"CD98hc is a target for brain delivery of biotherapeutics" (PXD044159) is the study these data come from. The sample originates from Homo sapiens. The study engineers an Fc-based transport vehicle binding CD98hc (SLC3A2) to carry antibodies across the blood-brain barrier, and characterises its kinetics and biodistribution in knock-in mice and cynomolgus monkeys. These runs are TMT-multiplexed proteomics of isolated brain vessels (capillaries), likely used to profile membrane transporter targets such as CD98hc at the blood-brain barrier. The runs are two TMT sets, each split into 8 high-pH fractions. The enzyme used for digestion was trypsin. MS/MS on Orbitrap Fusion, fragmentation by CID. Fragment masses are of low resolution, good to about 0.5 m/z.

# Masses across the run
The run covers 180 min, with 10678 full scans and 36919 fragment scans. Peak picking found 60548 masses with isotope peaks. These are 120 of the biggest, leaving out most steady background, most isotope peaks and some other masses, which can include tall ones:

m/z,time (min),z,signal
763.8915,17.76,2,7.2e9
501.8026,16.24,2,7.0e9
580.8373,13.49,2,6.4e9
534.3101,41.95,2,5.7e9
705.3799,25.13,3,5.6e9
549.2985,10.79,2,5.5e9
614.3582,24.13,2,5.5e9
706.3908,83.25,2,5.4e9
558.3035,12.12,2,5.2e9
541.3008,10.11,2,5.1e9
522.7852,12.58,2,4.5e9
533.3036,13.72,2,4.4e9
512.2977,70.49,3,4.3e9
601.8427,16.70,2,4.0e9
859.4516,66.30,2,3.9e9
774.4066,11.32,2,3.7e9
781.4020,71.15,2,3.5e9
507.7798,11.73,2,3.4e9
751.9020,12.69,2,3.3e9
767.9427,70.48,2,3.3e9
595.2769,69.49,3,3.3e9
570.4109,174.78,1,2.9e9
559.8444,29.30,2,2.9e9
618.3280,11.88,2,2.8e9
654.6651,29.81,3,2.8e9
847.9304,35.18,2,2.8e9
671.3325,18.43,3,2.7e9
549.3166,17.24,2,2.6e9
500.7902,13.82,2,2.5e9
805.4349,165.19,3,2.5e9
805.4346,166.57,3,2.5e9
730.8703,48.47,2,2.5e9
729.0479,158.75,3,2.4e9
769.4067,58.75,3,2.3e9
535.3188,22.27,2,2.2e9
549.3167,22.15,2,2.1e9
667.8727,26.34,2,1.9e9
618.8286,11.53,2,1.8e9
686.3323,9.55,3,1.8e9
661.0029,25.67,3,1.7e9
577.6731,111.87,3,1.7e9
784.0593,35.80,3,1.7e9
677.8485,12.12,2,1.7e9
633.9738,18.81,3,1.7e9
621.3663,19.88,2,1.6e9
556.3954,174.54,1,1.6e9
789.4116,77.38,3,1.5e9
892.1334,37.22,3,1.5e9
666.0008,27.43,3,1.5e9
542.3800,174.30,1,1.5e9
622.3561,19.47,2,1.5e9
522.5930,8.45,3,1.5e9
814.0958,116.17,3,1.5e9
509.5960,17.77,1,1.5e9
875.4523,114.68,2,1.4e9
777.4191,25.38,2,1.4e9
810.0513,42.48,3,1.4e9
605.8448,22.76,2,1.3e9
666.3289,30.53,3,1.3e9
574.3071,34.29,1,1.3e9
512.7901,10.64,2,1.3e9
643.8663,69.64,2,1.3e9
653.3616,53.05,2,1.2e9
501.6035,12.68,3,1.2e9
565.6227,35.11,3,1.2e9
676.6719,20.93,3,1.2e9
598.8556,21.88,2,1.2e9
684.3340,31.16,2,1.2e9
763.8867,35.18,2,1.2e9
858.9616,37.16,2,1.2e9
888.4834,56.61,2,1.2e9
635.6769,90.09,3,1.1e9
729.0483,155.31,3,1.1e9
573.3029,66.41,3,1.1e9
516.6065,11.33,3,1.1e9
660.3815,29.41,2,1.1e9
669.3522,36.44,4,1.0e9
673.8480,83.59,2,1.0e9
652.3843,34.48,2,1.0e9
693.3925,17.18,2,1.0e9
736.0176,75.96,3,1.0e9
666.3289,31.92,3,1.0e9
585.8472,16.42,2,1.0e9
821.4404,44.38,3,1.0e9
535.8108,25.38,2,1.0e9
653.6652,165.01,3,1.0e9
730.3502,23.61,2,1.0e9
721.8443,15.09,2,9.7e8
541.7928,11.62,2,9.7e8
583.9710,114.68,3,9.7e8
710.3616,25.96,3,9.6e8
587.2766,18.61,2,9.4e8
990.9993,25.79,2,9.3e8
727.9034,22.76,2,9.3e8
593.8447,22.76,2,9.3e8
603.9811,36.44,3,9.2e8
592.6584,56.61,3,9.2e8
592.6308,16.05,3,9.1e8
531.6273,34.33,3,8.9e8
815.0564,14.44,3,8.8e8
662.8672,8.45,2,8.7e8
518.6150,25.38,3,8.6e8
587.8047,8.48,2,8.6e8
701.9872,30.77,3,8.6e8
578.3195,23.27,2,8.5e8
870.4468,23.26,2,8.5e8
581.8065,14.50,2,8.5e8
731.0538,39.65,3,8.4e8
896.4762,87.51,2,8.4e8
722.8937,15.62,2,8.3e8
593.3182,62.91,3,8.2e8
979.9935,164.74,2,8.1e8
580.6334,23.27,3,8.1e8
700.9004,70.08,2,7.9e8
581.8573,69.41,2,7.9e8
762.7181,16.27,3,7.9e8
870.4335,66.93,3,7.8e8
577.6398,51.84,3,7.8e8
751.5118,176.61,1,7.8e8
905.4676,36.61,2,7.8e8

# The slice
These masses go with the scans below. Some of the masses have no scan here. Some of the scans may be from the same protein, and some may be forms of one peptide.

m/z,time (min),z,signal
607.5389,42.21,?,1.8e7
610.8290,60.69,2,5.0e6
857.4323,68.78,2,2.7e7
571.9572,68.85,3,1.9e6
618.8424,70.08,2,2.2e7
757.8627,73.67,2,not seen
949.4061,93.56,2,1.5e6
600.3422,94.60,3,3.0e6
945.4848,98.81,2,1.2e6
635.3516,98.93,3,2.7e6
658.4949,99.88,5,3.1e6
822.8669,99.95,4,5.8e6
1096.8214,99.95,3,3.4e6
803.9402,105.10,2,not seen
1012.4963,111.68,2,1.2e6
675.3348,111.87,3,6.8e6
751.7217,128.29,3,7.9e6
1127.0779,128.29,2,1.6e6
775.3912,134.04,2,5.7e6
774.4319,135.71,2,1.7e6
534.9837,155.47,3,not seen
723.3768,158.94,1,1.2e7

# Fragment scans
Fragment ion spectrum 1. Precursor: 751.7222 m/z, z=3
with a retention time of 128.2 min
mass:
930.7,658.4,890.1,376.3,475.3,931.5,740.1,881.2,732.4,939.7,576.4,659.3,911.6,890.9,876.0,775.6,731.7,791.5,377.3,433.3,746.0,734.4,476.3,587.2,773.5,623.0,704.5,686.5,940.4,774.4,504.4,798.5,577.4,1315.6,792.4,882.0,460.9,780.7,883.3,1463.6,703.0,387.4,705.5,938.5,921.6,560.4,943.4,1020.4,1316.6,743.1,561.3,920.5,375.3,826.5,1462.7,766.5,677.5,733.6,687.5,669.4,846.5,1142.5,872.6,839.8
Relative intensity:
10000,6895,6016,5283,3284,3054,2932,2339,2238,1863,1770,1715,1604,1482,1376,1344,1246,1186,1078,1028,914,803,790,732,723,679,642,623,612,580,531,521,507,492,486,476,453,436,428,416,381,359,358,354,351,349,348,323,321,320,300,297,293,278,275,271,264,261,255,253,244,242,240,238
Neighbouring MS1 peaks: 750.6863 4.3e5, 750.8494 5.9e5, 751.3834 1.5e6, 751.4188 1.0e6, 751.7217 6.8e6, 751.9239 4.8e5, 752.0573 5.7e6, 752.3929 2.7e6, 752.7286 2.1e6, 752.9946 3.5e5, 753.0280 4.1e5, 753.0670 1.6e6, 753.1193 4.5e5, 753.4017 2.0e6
Possible peptides:
1. (+229.16)-AEDIPQMDDAFSQTVK(+229.16): 99%
From: Myoferlin (MYOF, Q9NZM1)
Peak assignments: 376.3 y1; 475.3 y2; 576.4 y3; 704.5 y4; 791.5 y5; 938.5 y6; 798.5 y12++; 883.3 b6; 623.0 b9++; 1315.6 b10; 1462.7 b11; 731.7 b11++; 775.6 b12++; 890.1 b14++; 939.7 b15++; 686.5 y4-H2O; 773.5 y5-H2O; 920.5 y6-H2O; 921.6 y6-NH3; 881.2 b14-H2O++; 930.7 b15-H2O++; 658.4 b10++ or b4; 746.0 precursor-H2O+++; 377.3 y1 M+1; 476.3 y2 M+1; 577.4 y3 M+1; 687.5 y4-H2O M+1; 705.5 y4 M+1; 792.4 y5 M+1; 1316.6 b10 M+1

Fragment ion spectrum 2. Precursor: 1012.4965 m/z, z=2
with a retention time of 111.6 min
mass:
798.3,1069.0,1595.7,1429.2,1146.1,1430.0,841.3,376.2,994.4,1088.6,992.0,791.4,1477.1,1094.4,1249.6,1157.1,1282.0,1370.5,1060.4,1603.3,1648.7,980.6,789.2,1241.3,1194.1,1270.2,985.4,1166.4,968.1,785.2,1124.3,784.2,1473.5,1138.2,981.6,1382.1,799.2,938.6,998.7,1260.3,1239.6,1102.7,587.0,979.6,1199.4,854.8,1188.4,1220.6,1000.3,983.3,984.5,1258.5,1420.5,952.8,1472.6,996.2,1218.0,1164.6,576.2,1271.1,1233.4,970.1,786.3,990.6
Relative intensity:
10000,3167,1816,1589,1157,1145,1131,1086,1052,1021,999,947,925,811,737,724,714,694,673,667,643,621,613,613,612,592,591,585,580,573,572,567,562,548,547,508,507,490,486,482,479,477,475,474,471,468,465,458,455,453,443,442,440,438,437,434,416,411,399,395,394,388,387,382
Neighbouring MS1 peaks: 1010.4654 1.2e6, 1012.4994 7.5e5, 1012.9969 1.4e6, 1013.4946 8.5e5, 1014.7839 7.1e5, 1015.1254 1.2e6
Against scan 1, this peptide measures about 229.17 Da lighter. Recurring here: scan 1's y1, y3, y5, y6 and y12++. Moved by the same mass: that scan's b11 to 1233.4.
Possible peptides:
1. AEDIPQMDDAFSQTVK(+229.16): 99%
From: Myoferlin (MYOF, Q9NZM1)
Peak assignments: 376.2 y1; 576.2 y3; 791.4 y5; 938.6 y6; 1239.6 y9; 1370.5 y10; 1595.7 y12; 798.3 y12++; 785.2 b7; 1233.4 b11; 1648.7 b15

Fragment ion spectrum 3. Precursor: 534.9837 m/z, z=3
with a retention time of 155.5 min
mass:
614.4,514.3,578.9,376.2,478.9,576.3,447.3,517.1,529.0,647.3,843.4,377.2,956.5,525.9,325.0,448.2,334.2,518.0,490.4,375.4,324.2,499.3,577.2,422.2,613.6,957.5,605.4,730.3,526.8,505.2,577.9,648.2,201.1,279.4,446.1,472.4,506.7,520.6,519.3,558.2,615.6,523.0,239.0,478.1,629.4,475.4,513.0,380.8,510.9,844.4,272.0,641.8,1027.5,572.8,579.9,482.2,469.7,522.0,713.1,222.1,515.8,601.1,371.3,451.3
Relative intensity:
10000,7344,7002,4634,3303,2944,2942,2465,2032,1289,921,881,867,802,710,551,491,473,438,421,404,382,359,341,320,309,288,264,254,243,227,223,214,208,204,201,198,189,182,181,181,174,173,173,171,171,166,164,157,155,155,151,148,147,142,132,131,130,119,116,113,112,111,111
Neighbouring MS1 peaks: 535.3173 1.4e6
Possible peptides:
1. (+229.16)-EIEELLAEAK(+229.16): 99%
From: BTB/POZ domain-containing adapter for CUL3-mediated RhoA degradation protein 3 (KCTD10, Q9H3F6)
Peak assignments: 376.2 y1; 447.3 y2; 576.3 y3; 647.3 y4; 324.2 y4++; 730.3 b4; 843.4 b5; 422.2 b5++; 956.5 b6; 478.9 b6++; 1027.5 b7; 514.3 b7++; 578.9 b8++; 614.4 b9++; 505.2 b7-H2O++; 605.4 b9-H2O++; 529.0 precursor-H2O+++; 377.2 y1 M+1; 448.2 y2 M+1; 577.2 y3 M+1; 648.2 y4 M+1; 844.4 b5 M+1; 957.5 b6 M+1

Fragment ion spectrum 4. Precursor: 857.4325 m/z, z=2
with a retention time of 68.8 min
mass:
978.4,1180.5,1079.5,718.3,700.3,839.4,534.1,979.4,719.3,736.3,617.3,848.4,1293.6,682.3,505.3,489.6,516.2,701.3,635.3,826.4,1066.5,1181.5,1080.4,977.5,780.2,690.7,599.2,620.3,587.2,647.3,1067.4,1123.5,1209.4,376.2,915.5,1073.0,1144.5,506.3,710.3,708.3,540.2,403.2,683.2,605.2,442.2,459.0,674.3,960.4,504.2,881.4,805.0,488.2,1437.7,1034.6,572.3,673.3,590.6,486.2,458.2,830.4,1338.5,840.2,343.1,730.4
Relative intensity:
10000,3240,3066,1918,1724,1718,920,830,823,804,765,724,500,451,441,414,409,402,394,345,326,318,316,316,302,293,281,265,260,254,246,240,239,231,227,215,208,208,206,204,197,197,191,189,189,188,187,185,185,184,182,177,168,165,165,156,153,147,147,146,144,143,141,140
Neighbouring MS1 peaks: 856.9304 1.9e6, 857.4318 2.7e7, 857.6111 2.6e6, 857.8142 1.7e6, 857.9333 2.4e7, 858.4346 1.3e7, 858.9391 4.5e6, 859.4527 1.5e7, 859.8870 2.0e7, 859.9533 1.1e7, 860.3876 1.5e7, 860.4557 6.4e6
Possible peptides:
1. YLGSLTTPTC(+57.02)DEK(+229.16): 99%
From: Carbonic anhydrase 4 (CA4, P22748)
Peak assignments: 376.2 y1; 505.3 y2; 620.3 y3; 780.2 y4; 881.4 y5; 978.4 y6; 1079.5 y7; 1180.5 y8; 1293.6 y9; 647.3 y9++; 534.1 b5; 635.3 b6; 736.3 b7; 1209.4 b11; 710.3 y11-H2O++; 403.2 b4-H2O; 516.2 b5-H2O; 617.3 b6-H2O; 718.3 b7-H2O; 708.3 a7; 1066.5 a10; 848.4 precursor-H2O++; 719.3 b7-H2O M+1; 979.4 y6 M+1; 1080.4 y7 M+1

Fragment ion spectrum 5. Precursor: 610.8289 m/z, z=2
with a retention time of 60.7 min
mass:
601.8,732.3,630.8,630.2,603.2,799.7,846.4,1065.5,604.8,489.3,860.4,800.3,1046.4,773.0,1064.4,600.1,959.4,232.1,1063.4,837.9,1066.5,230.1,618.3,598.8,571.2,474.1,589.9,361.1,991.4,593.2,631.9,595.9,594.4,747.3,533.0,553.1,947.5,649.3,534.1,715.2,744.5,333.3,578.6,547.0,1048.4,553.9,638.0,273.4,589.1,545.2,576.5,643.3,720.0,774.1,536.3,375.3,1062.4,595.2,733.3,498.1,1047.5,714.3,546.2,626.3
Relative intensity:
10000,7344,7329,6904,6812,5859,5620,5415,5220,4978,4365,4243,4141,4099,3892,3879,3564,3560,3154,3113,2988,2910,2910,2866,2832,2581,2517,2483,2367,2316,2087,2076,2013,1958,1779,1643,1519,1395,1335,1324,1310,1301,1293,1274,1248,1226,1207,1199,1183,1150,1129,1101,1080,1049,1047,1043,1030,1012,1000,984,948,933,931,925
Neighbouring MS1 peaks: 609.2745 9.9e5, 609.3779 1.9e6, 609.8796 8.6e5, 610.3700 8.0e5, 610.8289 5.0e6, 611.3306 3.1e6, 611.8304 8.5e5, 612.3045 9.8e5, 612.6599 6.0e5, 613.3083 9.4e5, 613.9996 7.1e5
Possible peptides:
1. (+229.16)-MLEENLSR: 99%
From: Laminin subunit alpha-1 (LAMA1, P25391)
Peak assignments: 375.3 y3; 489.3 y4; 618.3 y5; 747.3 y6; 860.4 y7; 361.1 b1; 474.1 b2; 603.2 b3; 732.3 b4; 846.4 b5; 959.4 b6; 1046.4 b7; 714.3 b4-H2O; 601.8 precursor-H2O++; 733.3 b4 M+1; 1047.5 b7 M+1

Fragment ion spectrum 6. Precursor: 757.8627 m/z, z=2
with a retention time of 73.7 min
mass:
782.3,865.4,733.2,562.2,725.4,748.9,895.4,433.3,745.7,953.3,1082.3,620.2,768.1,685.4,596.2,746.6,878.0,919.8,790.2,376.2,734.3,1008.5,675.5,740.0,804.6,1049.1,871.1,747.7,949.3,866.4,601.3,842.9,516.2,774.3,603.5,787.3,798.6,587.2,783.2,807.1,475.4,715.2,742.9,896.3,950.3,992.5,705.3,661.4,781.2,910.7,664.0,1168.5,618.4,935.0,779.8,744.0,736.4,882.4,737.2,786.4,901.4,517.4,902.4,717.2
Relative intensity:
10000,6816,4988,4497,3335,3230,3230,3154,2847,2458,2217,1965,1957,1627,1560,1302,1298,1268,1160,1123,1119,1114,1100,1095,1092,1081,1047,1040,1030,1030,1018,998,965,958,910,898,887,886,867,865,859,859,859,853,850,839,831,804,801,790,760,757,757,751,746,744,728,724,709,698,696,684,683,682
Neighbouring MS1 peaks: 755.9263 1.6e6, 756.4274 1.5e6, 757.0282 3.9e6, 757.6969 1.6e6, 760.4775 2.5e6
Possible peptides:
1. C(+57.02)DAC(+57.02)LLGYEGK(+229.16): 99%
From: Laminin subunit alpha-1 (LAMA1, P25391)
Peak assignments: 376.2 y1; 433.3 y2; 562.2 y3; 725.4 y4; 782.3 y5; 895.4 y6; 1008.5 y7; 1168.5 y8; 733.2 b6; 790.2 b7; 953.3 b8; 1082.3 b9; 715.2 b6-H2O; 620.2 b5 or y9++; 748.9 precursor-H2O++; 734.3 b6 M+1; 783.2 y5 M+1; 896.3 y6 M+1

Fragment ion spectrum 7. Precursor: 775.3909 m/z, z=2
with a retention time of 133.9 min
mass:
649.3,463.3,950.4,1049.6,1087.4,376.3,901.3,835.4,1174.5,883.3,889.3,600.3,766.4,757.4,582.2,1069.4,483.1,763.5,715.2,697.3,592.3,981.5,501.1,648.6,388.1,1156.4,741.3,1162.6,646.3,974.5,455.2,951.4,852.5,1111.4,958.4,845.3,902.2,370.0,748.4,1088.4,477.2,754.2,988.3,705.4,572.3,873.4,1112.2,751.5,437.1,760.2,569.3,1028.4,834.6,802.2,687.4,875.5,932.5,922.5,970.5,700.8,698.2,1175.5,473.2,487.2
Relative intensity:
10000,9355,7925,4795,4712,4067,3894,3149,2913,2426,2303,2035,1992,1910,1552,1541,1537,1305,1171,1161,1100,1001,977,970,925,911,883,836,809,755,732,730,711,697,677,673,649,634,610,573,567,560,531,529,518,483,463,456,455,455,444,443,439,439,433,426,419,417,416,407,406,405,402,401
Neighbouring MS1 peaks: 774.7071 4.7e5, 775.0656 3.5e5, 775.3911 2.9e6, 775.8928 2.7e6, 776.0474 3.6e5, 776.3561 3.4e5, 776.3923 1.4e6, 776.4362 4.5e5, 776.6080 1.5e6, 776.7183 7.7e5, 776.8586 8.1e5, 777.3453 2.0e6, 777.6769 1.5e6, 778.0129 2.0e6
Possible peptides:
1. EEEIVDWWSK(+229.16): 99%
From: Myoferlin (MYOF, Q9NZM1)
Peak assignments: 376.3 y1; 463.3 y2; 649.3 y3; 835.4 y4; 950.4 y5; 1049.6 y6; 1162.6 y7; 646.3 y8++; 388.1 b3; 501.1 b4; 600.3 b5; 715.2 b6; 901.3 b7; 1087.4 b8; 1174.5 b9; 370.0 b3-H2O; 483.1 b4-H2O; 582.2 b5-H2O; 697.3 b6-H2O; 883.3 b7-H2O; 1069.4 b8-H2O; 1156.4 b9-H2O; 473.2 a4; 873.4 a7; 766.4 precursor-H2O++; 698.2 b6-H2O M+1; 902.2 b7 M+1; 951.4 y5 M+1; 1088.4 b8 M+1; 1175.5 b9 M+1

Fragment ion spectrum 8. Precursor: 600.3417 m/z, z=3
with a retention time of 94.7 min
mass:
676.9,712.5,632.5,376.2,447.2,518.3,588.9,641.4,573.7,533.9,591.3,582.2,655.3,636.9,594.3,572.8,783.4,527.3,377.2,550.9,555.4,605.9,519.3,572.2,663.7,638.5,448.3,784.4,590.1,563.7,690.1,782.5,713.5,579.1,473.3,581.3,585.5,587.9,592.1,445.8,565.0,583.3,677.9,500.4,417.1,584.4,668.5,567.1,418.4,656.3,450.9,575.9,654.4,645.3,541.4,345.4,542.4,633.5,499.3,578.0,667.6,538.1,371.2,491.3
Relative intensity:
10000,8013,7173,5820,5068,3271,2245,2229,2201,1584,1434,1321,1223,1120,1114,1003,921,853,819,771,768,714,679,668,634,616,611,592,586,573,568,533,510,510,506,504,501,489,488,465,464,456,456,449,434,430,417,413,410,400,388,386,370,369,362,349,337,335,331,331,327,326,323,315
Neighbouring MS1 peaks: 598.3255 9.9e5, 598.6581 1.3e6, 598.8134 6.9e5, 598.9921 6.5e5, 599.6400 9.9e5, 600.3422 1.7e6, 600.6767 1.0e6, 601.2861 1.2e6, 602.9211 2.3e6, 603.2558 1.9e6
Possible peptides:
1. TGVIGVQPEEVTAAAK(+229.16): 99%
From: Deubiquitinating protein VCPIP1 (VCPIP1, Q96JH7)
Peak assignments: 376.2 y1; 447.2 y2; 518.3 y3; 572.8 y9++; 636.9 y10++; 371.2 b4; 527.3 b6; 655.3 b7; 641.4 b13++; 676.9 b14++; 712.5 b15++; 632.5 b13-H2O++; 594.3 precursor-H2O+++; 377.2 y1 M+1; 448.3 y2 M+1; 519.3 y3 M+1; 656.3 b7 M+1

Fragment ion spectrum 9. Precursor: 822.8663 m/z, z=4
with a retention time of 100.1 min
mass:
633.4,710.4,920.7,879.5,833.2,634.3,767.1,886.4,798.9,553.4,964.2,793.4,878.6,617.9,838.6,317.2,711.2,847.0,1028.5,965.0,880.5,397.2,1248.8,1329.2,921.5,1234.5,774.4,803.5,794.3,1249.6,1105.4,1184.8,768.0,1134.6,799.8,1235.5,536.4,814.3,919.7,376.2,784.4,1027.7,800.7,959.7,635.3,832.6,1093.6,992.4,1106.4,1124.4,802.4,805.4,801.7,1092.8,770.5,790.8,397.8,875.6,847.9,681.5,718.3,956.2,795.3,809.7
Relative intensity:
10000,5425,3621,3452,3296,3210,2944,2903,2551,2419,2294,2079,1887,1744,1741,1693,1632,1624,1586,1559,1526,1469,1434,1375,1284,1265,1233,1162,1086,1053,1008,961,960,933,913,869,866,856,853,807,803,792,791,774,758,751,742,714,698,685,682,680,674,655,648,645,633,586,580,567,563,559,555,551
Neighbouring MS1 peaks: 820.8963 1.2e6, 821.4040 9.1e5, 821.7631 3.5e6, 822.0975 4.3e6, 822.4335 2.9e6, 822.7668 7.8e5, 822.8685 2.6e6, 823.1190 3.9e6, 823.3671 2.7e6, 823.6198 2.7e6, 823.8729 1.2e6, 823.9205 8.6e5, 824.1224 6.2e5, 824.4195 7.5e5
Possible peptides:
1. (+229.16)-GTSGDAC(+57.02)NLEQGLC(+57.02)GC(+57.02)VEETGAC(+57.02)PC(+57.02)K(+229.16): 99%
From: Laminin subunit alpha-1 (LAMA1, P25391)
Peak assignments: 376.2 y1; 536.4 y2; 633.4 y3; 317.2 y3++; 793.4 y4; 397.2 y4++; 770.5 y11++; 798.9 y12++; 964.2 y15++; 1092.8 y17++; 718.3 b6; 992.4 b8; 1105.4 b9; 553.4 b9++; 1234.5 b10; 710.4 b12++; 767.1 b13++; 847.0 b14++; 875.6 b15++; 1184.8 b20++; 1248.8 b22++; 634.3 y3 M+1; 794.3 y4 M+1; 1106.4 b9 M+1; 1235.5 b10 M+1

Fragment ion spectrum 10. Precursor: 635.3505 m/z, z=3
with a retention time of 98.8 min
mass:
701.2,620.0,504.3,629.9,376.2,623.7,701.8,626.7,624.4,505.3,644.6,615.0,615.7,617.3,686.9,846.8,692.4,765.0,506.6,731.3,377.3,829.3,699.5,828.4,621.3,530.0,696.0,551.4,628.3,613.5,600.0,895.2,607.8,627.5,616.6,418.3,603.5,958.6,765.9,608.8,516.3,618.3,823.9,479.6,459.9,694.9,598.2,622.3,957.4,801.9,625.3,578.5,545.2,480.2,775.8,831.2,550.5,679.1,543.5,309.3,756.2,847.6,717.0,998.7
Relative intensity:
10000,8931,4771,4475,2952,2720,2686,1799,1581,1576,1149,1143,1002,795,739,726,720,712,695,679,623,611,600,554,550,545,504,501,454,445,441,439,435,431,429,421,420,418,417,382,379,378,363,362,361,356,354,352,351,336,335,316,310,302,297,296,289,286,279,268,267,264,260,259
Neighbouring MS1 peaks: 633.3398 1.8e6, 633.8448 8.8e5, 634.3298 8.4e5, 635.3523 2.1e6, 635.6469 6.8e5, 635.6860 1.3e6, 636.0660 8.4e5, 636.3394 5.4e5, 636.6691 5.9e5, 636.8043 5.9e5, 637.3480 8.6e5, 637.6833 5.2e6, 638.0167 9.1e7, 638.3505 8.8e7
Possible peptides:
1. (+229.16)-LEGVAEETDNLQK(+229.16): 99%
From: Laminin subunit alpha-1 (LAMA1, P25391)
Peak assignments: 376.2 y1; 504.3 y2; 617.3 y3; 731.3 y4; 628.3 b4; 957.4 b7; 644.6 b10++; 701.2 b11++; 377.3 y1 M+1; 505.3 y2 M+1; 618.3 y3 M+1

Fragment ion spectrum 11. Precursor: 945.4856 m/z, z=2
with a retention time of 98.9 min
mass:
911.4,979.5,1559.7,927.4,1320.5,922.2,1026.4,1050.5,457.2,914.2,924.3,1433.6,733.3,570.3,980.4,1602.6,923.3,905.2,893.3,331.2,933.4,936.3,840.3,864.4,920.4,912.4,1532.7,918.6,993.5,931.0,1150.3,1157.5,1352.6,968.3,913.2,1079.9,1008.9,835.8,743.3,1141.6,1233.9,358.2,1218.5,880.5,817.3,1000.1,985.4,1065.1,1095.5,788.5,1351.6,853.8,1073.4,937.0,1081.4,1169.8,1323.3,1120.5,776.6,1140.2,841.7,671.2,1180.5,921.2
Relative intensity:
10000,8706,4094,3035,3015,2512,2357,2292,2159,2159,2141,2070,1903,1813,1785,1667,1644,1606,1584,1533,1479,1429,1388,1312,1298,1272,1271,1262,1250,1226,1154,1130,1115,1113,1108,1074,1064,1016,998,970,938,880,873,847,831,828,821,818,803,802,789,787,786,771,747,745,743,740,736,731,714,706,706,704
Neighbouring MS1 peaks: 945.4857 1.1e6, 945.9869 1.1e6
Possible peptides:
1. (+229.16)-QVIYMDAPAPEN(+0.98)GVR: 98%
From: Laminin subunit alpha-1 (LAMA1, P25391)
Peak assignments: 331.2 y3; 743.3 y7; 840.3 y8; 911.4 y9; 1026.4 y10; 1157.5 y11; 1320.5 y12; 1433.6 y13; 1532.7 y14; 358.2 b1; 457.2 b2; 570.3 b3; 733.3 b4; 864.4 b5; 979.5 b6; 1050.5 b7; 1218.5 b9; 1559.7 b12; 936.3 precursor-H2O++; 912.4 y9 M+1; 980.4 b6 M+1

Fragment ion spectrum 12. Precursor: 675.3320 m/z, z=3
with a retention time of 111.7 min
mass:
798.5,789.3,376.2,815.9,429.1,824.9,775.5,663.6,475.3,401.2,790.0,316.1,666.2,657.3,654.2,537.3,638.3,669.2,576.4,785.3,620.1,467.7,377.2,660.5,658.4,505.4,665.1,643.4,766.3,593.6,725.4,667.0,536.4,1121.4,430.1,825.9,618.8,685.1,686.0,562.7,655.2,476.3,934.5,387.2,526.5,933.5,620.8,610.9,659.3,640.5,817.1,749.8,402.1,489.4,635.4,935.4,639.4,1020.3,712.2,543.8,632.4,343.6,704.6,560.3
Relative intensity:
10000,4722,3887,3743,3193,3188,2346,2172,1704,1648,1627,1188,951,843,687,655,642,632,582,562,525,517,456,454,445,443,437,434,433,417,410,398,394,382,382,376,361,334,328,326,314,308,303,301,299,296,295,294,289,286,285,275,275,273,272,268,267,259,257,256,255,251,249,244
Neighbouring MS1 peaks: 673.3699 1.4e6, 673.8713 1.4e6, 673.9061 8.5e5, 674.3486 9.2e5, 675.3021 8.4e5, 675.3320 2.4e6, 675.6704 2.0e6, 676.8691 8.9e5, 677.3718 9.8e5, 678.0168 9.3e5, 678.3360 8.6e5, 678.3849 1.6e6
The same neutral mass as scan 2, at another charge and at about the same time. The peaks in common include that scan's b7, y1, y3 and y12++.
Possible peptides:
1. AEDIPQMDDAFSQTVK(+229.16): 99%
From: Myoferlin (MYOF, Q9NZM1)
Peak assignments: 376.2 y1; 475.3 y2; 576.4 y3; 562.7 y8++; 749.8 y11++; 798.5 y12++; 316.1 b3; 429.1 b4; 654.2 b6; 785.3 b7; 775.5 b14++; 824.9 b15++; 789.3 y12-H2O++; 815.9 b15-H2O++; 401.2 a4; 377.2 y1 M+1; 430.1 b4 M+1; 476.3 y2 M+1; 655.2 b6 M+1

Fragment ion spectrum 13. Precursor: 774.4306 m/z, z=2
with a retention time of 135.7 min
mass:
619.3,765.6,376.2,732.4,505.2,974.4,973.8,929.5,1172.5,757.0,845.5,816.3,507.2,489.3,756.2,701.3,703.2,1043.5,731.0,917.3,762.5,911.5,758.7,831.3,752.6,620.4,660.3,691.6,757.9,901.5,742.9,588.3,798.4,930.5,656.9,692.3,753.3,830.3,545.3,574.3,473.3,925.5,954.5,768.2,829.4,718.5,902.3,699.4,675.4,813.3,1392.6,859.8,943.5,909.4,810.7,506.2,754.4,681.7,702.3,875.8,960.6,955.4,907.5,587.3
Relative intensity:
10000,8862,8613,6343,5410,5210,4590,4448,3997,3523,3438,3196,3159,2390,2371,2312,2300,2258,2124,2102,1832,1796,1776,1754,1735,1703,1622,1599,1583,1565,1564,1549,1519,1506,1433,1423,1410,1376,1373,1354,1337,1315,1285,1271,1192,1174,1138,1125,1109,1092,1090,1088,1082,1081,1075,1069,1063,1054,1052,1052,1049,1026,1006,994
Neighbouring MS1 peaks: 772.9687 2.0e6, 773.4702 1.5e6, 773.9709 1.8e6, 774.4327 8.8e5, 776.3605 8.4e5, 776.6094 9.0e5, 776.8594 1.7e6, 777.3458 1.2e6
Possible peptides:
1. VEMTLEILNEK(+229.16): 99%
From: Myoferlin (MYOF, Q9NZM1)
Peak assignments: 376.2 y1; 505.2 y2; 619.3 y3; 732.4 y4; 845.5 y5; 974.4 y6; 660.3 y9++; 574.3 b5; 703.2 b6; 816.3 b7; 929.5 b8; 1043.5 b9; 1172.5 b10; 798.4 b7-H2O; 911.5 b8-H2O; 901.5 a8; 765.6 precursor-H2O++; 506.2 y2 M+1; 620.4 y3 M+1; 930.5 b8 M+1

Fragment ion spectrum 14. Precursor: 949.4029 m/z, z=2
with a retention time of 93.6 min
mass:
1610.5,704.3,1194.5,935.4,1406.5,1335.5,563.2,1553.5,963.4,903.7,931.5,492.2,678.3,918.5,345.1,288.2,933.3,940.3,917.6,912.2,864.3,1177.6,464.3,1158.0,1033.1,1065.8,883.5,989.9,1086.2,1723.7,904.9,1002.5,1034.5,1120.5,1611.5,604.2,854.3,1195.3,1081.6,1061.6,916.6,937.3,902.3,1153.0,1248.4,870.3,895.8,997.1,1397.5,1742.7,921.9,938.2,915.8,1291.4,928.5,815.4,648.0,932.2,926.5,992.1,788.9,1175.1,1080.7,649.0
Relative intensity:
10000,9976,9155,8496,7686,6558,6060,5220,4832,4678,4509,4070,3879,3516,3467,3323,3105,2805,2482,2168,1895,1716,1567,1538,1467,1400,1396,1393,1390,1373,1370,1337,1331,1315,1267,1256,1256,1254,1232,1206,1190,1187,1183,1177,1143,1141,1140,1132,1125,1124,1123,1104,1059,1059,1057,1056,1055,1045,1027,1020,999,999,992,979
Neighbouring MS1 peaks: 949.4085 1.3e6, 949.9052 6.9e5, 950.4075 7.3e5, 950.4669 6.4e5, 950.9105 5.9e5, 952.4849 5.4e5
Possible peptides:
1. (+229.16)-DFPDC(+57.02)VPC(+57.02)DC(+57.02)DLR: 90%
From: Laminin subunit alpha-1 (LAMA1, P25391)
Peak assignments: 288.2 y2; 563.2 y4; 678.3 y5; 935.4 y7; 1034.5 y8; 1194.5 y9; 1406.5 y11; 1553.5 y12; 345.1 b1; 492.2 b2; 704.3 b4; 864.3 b5; 963.4 b6; 1335.5 b9; 1610.5 b11; 1723.7 b12; 1291.4 y10-H2O; 464.3 a2; 940.3 precursor-H2O++; 1195.3 y9 M+1; 1611.5 b11 M+1

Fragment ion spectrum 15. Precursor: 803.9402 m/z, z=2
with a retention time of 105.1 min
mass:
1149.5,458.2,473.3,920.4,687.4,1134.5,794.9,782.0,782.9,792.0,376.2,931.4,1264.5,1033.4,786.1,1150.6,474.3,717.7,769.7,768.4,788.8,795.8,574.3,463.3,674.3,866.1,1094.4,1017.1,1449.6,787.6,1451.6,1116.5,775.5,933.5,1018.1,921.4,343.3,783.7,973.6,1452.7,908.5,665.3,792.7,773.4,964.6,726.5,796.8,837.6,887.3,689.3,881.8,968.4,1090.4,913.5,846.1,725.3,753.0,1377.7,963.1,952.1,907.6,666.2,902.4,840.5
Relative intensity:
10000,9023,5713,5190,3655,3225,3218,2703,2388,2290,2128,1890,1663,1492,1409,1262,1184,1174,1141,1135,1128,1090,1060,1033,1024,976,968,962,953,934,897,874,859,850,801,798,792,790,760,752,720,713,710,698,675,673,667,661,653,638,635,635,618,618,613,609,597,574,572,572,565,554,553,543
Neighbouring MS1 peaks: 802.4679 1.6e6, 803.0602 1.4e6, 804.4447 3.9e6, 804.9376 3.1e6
Possible peptides:
1. (+229.16)-LN(+0.98)SEMDITPK(+229.16): 99%
From: Myoferlin (MYOF, Q9NZM1)
Peak assignments: 376.2 y1; 473.3 y2; 574.3 y3; 687.4 y4; 933.5 y6; 1149.5 y8; 1264.5 y9; 343.3 b1; 458.2 b2; 674.3 b4; 920.4 b6; 1033.4 b7; 1134.5 b8; 902.4 b6-H2O; 1116.5 b8-H2O; 794.9 precursor-H2O++; 474.3 y2 M+1; 921.4 b6 M+1; 1150.6 y8 M+1

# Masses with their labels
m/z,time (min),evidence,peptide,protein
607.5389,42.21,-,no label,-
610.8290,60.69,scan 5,(+229.16)-MLEENLSR,LAMA1
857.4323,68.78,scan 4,YLGSLTTPTC(+57.02)DEK(+229.16),CA4
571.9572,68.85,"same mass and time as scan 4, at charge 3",YLGSLTTPTC(+57.02)DEK(+229.16),CA4
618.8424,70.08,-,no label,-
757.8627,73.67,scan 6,C(+57.02)DAC(+57.02)LLGYEGK(+229.16),LAMA1
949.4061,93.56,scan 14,(+229.16)-DFPDC(+57.02)VPC(+57.02)DC(+57.02)DLR,LAMA1
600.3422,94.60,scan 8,TGVIGVQPEEVTAAAK(+229.16),VCPIP1
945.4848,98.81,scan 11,(+229.16)-QVIYMDAPAPEN(+0.98)GVR,LAMA1
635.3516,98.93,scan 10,(+229.16)-LEGVAEETDNLQK(+229.16),LAMA1
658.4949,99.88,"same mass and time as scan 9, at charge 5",(+229.16)-GTSGDAC(+57.02)NLEQGLC(+57.02)GC(+57.02)VEETGAC(+57.02)PC(+57.02)K(+229.16),LAMA1
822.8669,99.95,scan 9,(+229.16)-GTSGDAC(+57.02)NLEQGLC(+57.02)GC(+57.02)VEETGAC(+57.02)PC(+57.02)K(+229.16),LAMA1
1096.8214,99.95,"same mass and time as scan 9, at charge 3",(+229.16)-GTSGDAC(+57.02)NLEQGLC(+57.02)GC(+57.02)VEETGAC(+57.02)PC(+57.02)K(+229.16),LAMA1
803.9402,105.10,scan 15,(+229.16)-LN(+0.98)SEMDITPK(+229.16),MYOF
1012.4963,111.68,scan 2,AEDIPQMDDAFSQTVK(+229.16),MYOF
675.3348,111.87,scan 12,AEDIPQMDDAFSQTVK(+229.16),MYOF
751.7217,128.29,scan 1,(+229.16)-AEDIPQMDDAFSQTVK(+229.16),MYOF
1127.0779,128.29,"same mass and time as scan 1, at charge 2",(+229.16)-AEDIPQMDDAFSQTVK(+229.16),MYOF
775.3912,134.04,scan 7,EEEIVDWWSK(+229.16),MYOF
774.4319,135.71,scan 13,VEMTLEILNEK(+229.16),MYOF
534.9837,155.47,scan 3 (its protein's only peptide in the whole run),(+229.16)-EIEELLAEAK(+229.16),KCTD10 (rests on one peptide)
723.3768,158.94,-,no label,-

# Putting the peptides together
- Scans 1, 2, 7, 12, 13 and 15: 4 peptides of Myoferlin (MYOF, Q9NZM1). These scans cover residues 367-382, 1238-1247, 1447-1456 and 1966-1976 of its 2061 residues.
- Scans 5, 6, 9, 10, 11 and 14: 6 peptides of Laminin subunit alpha-1 (LAMA1, P25391). These scans cover residues 1083-1121, 1268-1282, 1476-1486, 1619-1631 and 2090-2097 of its 3075 residues.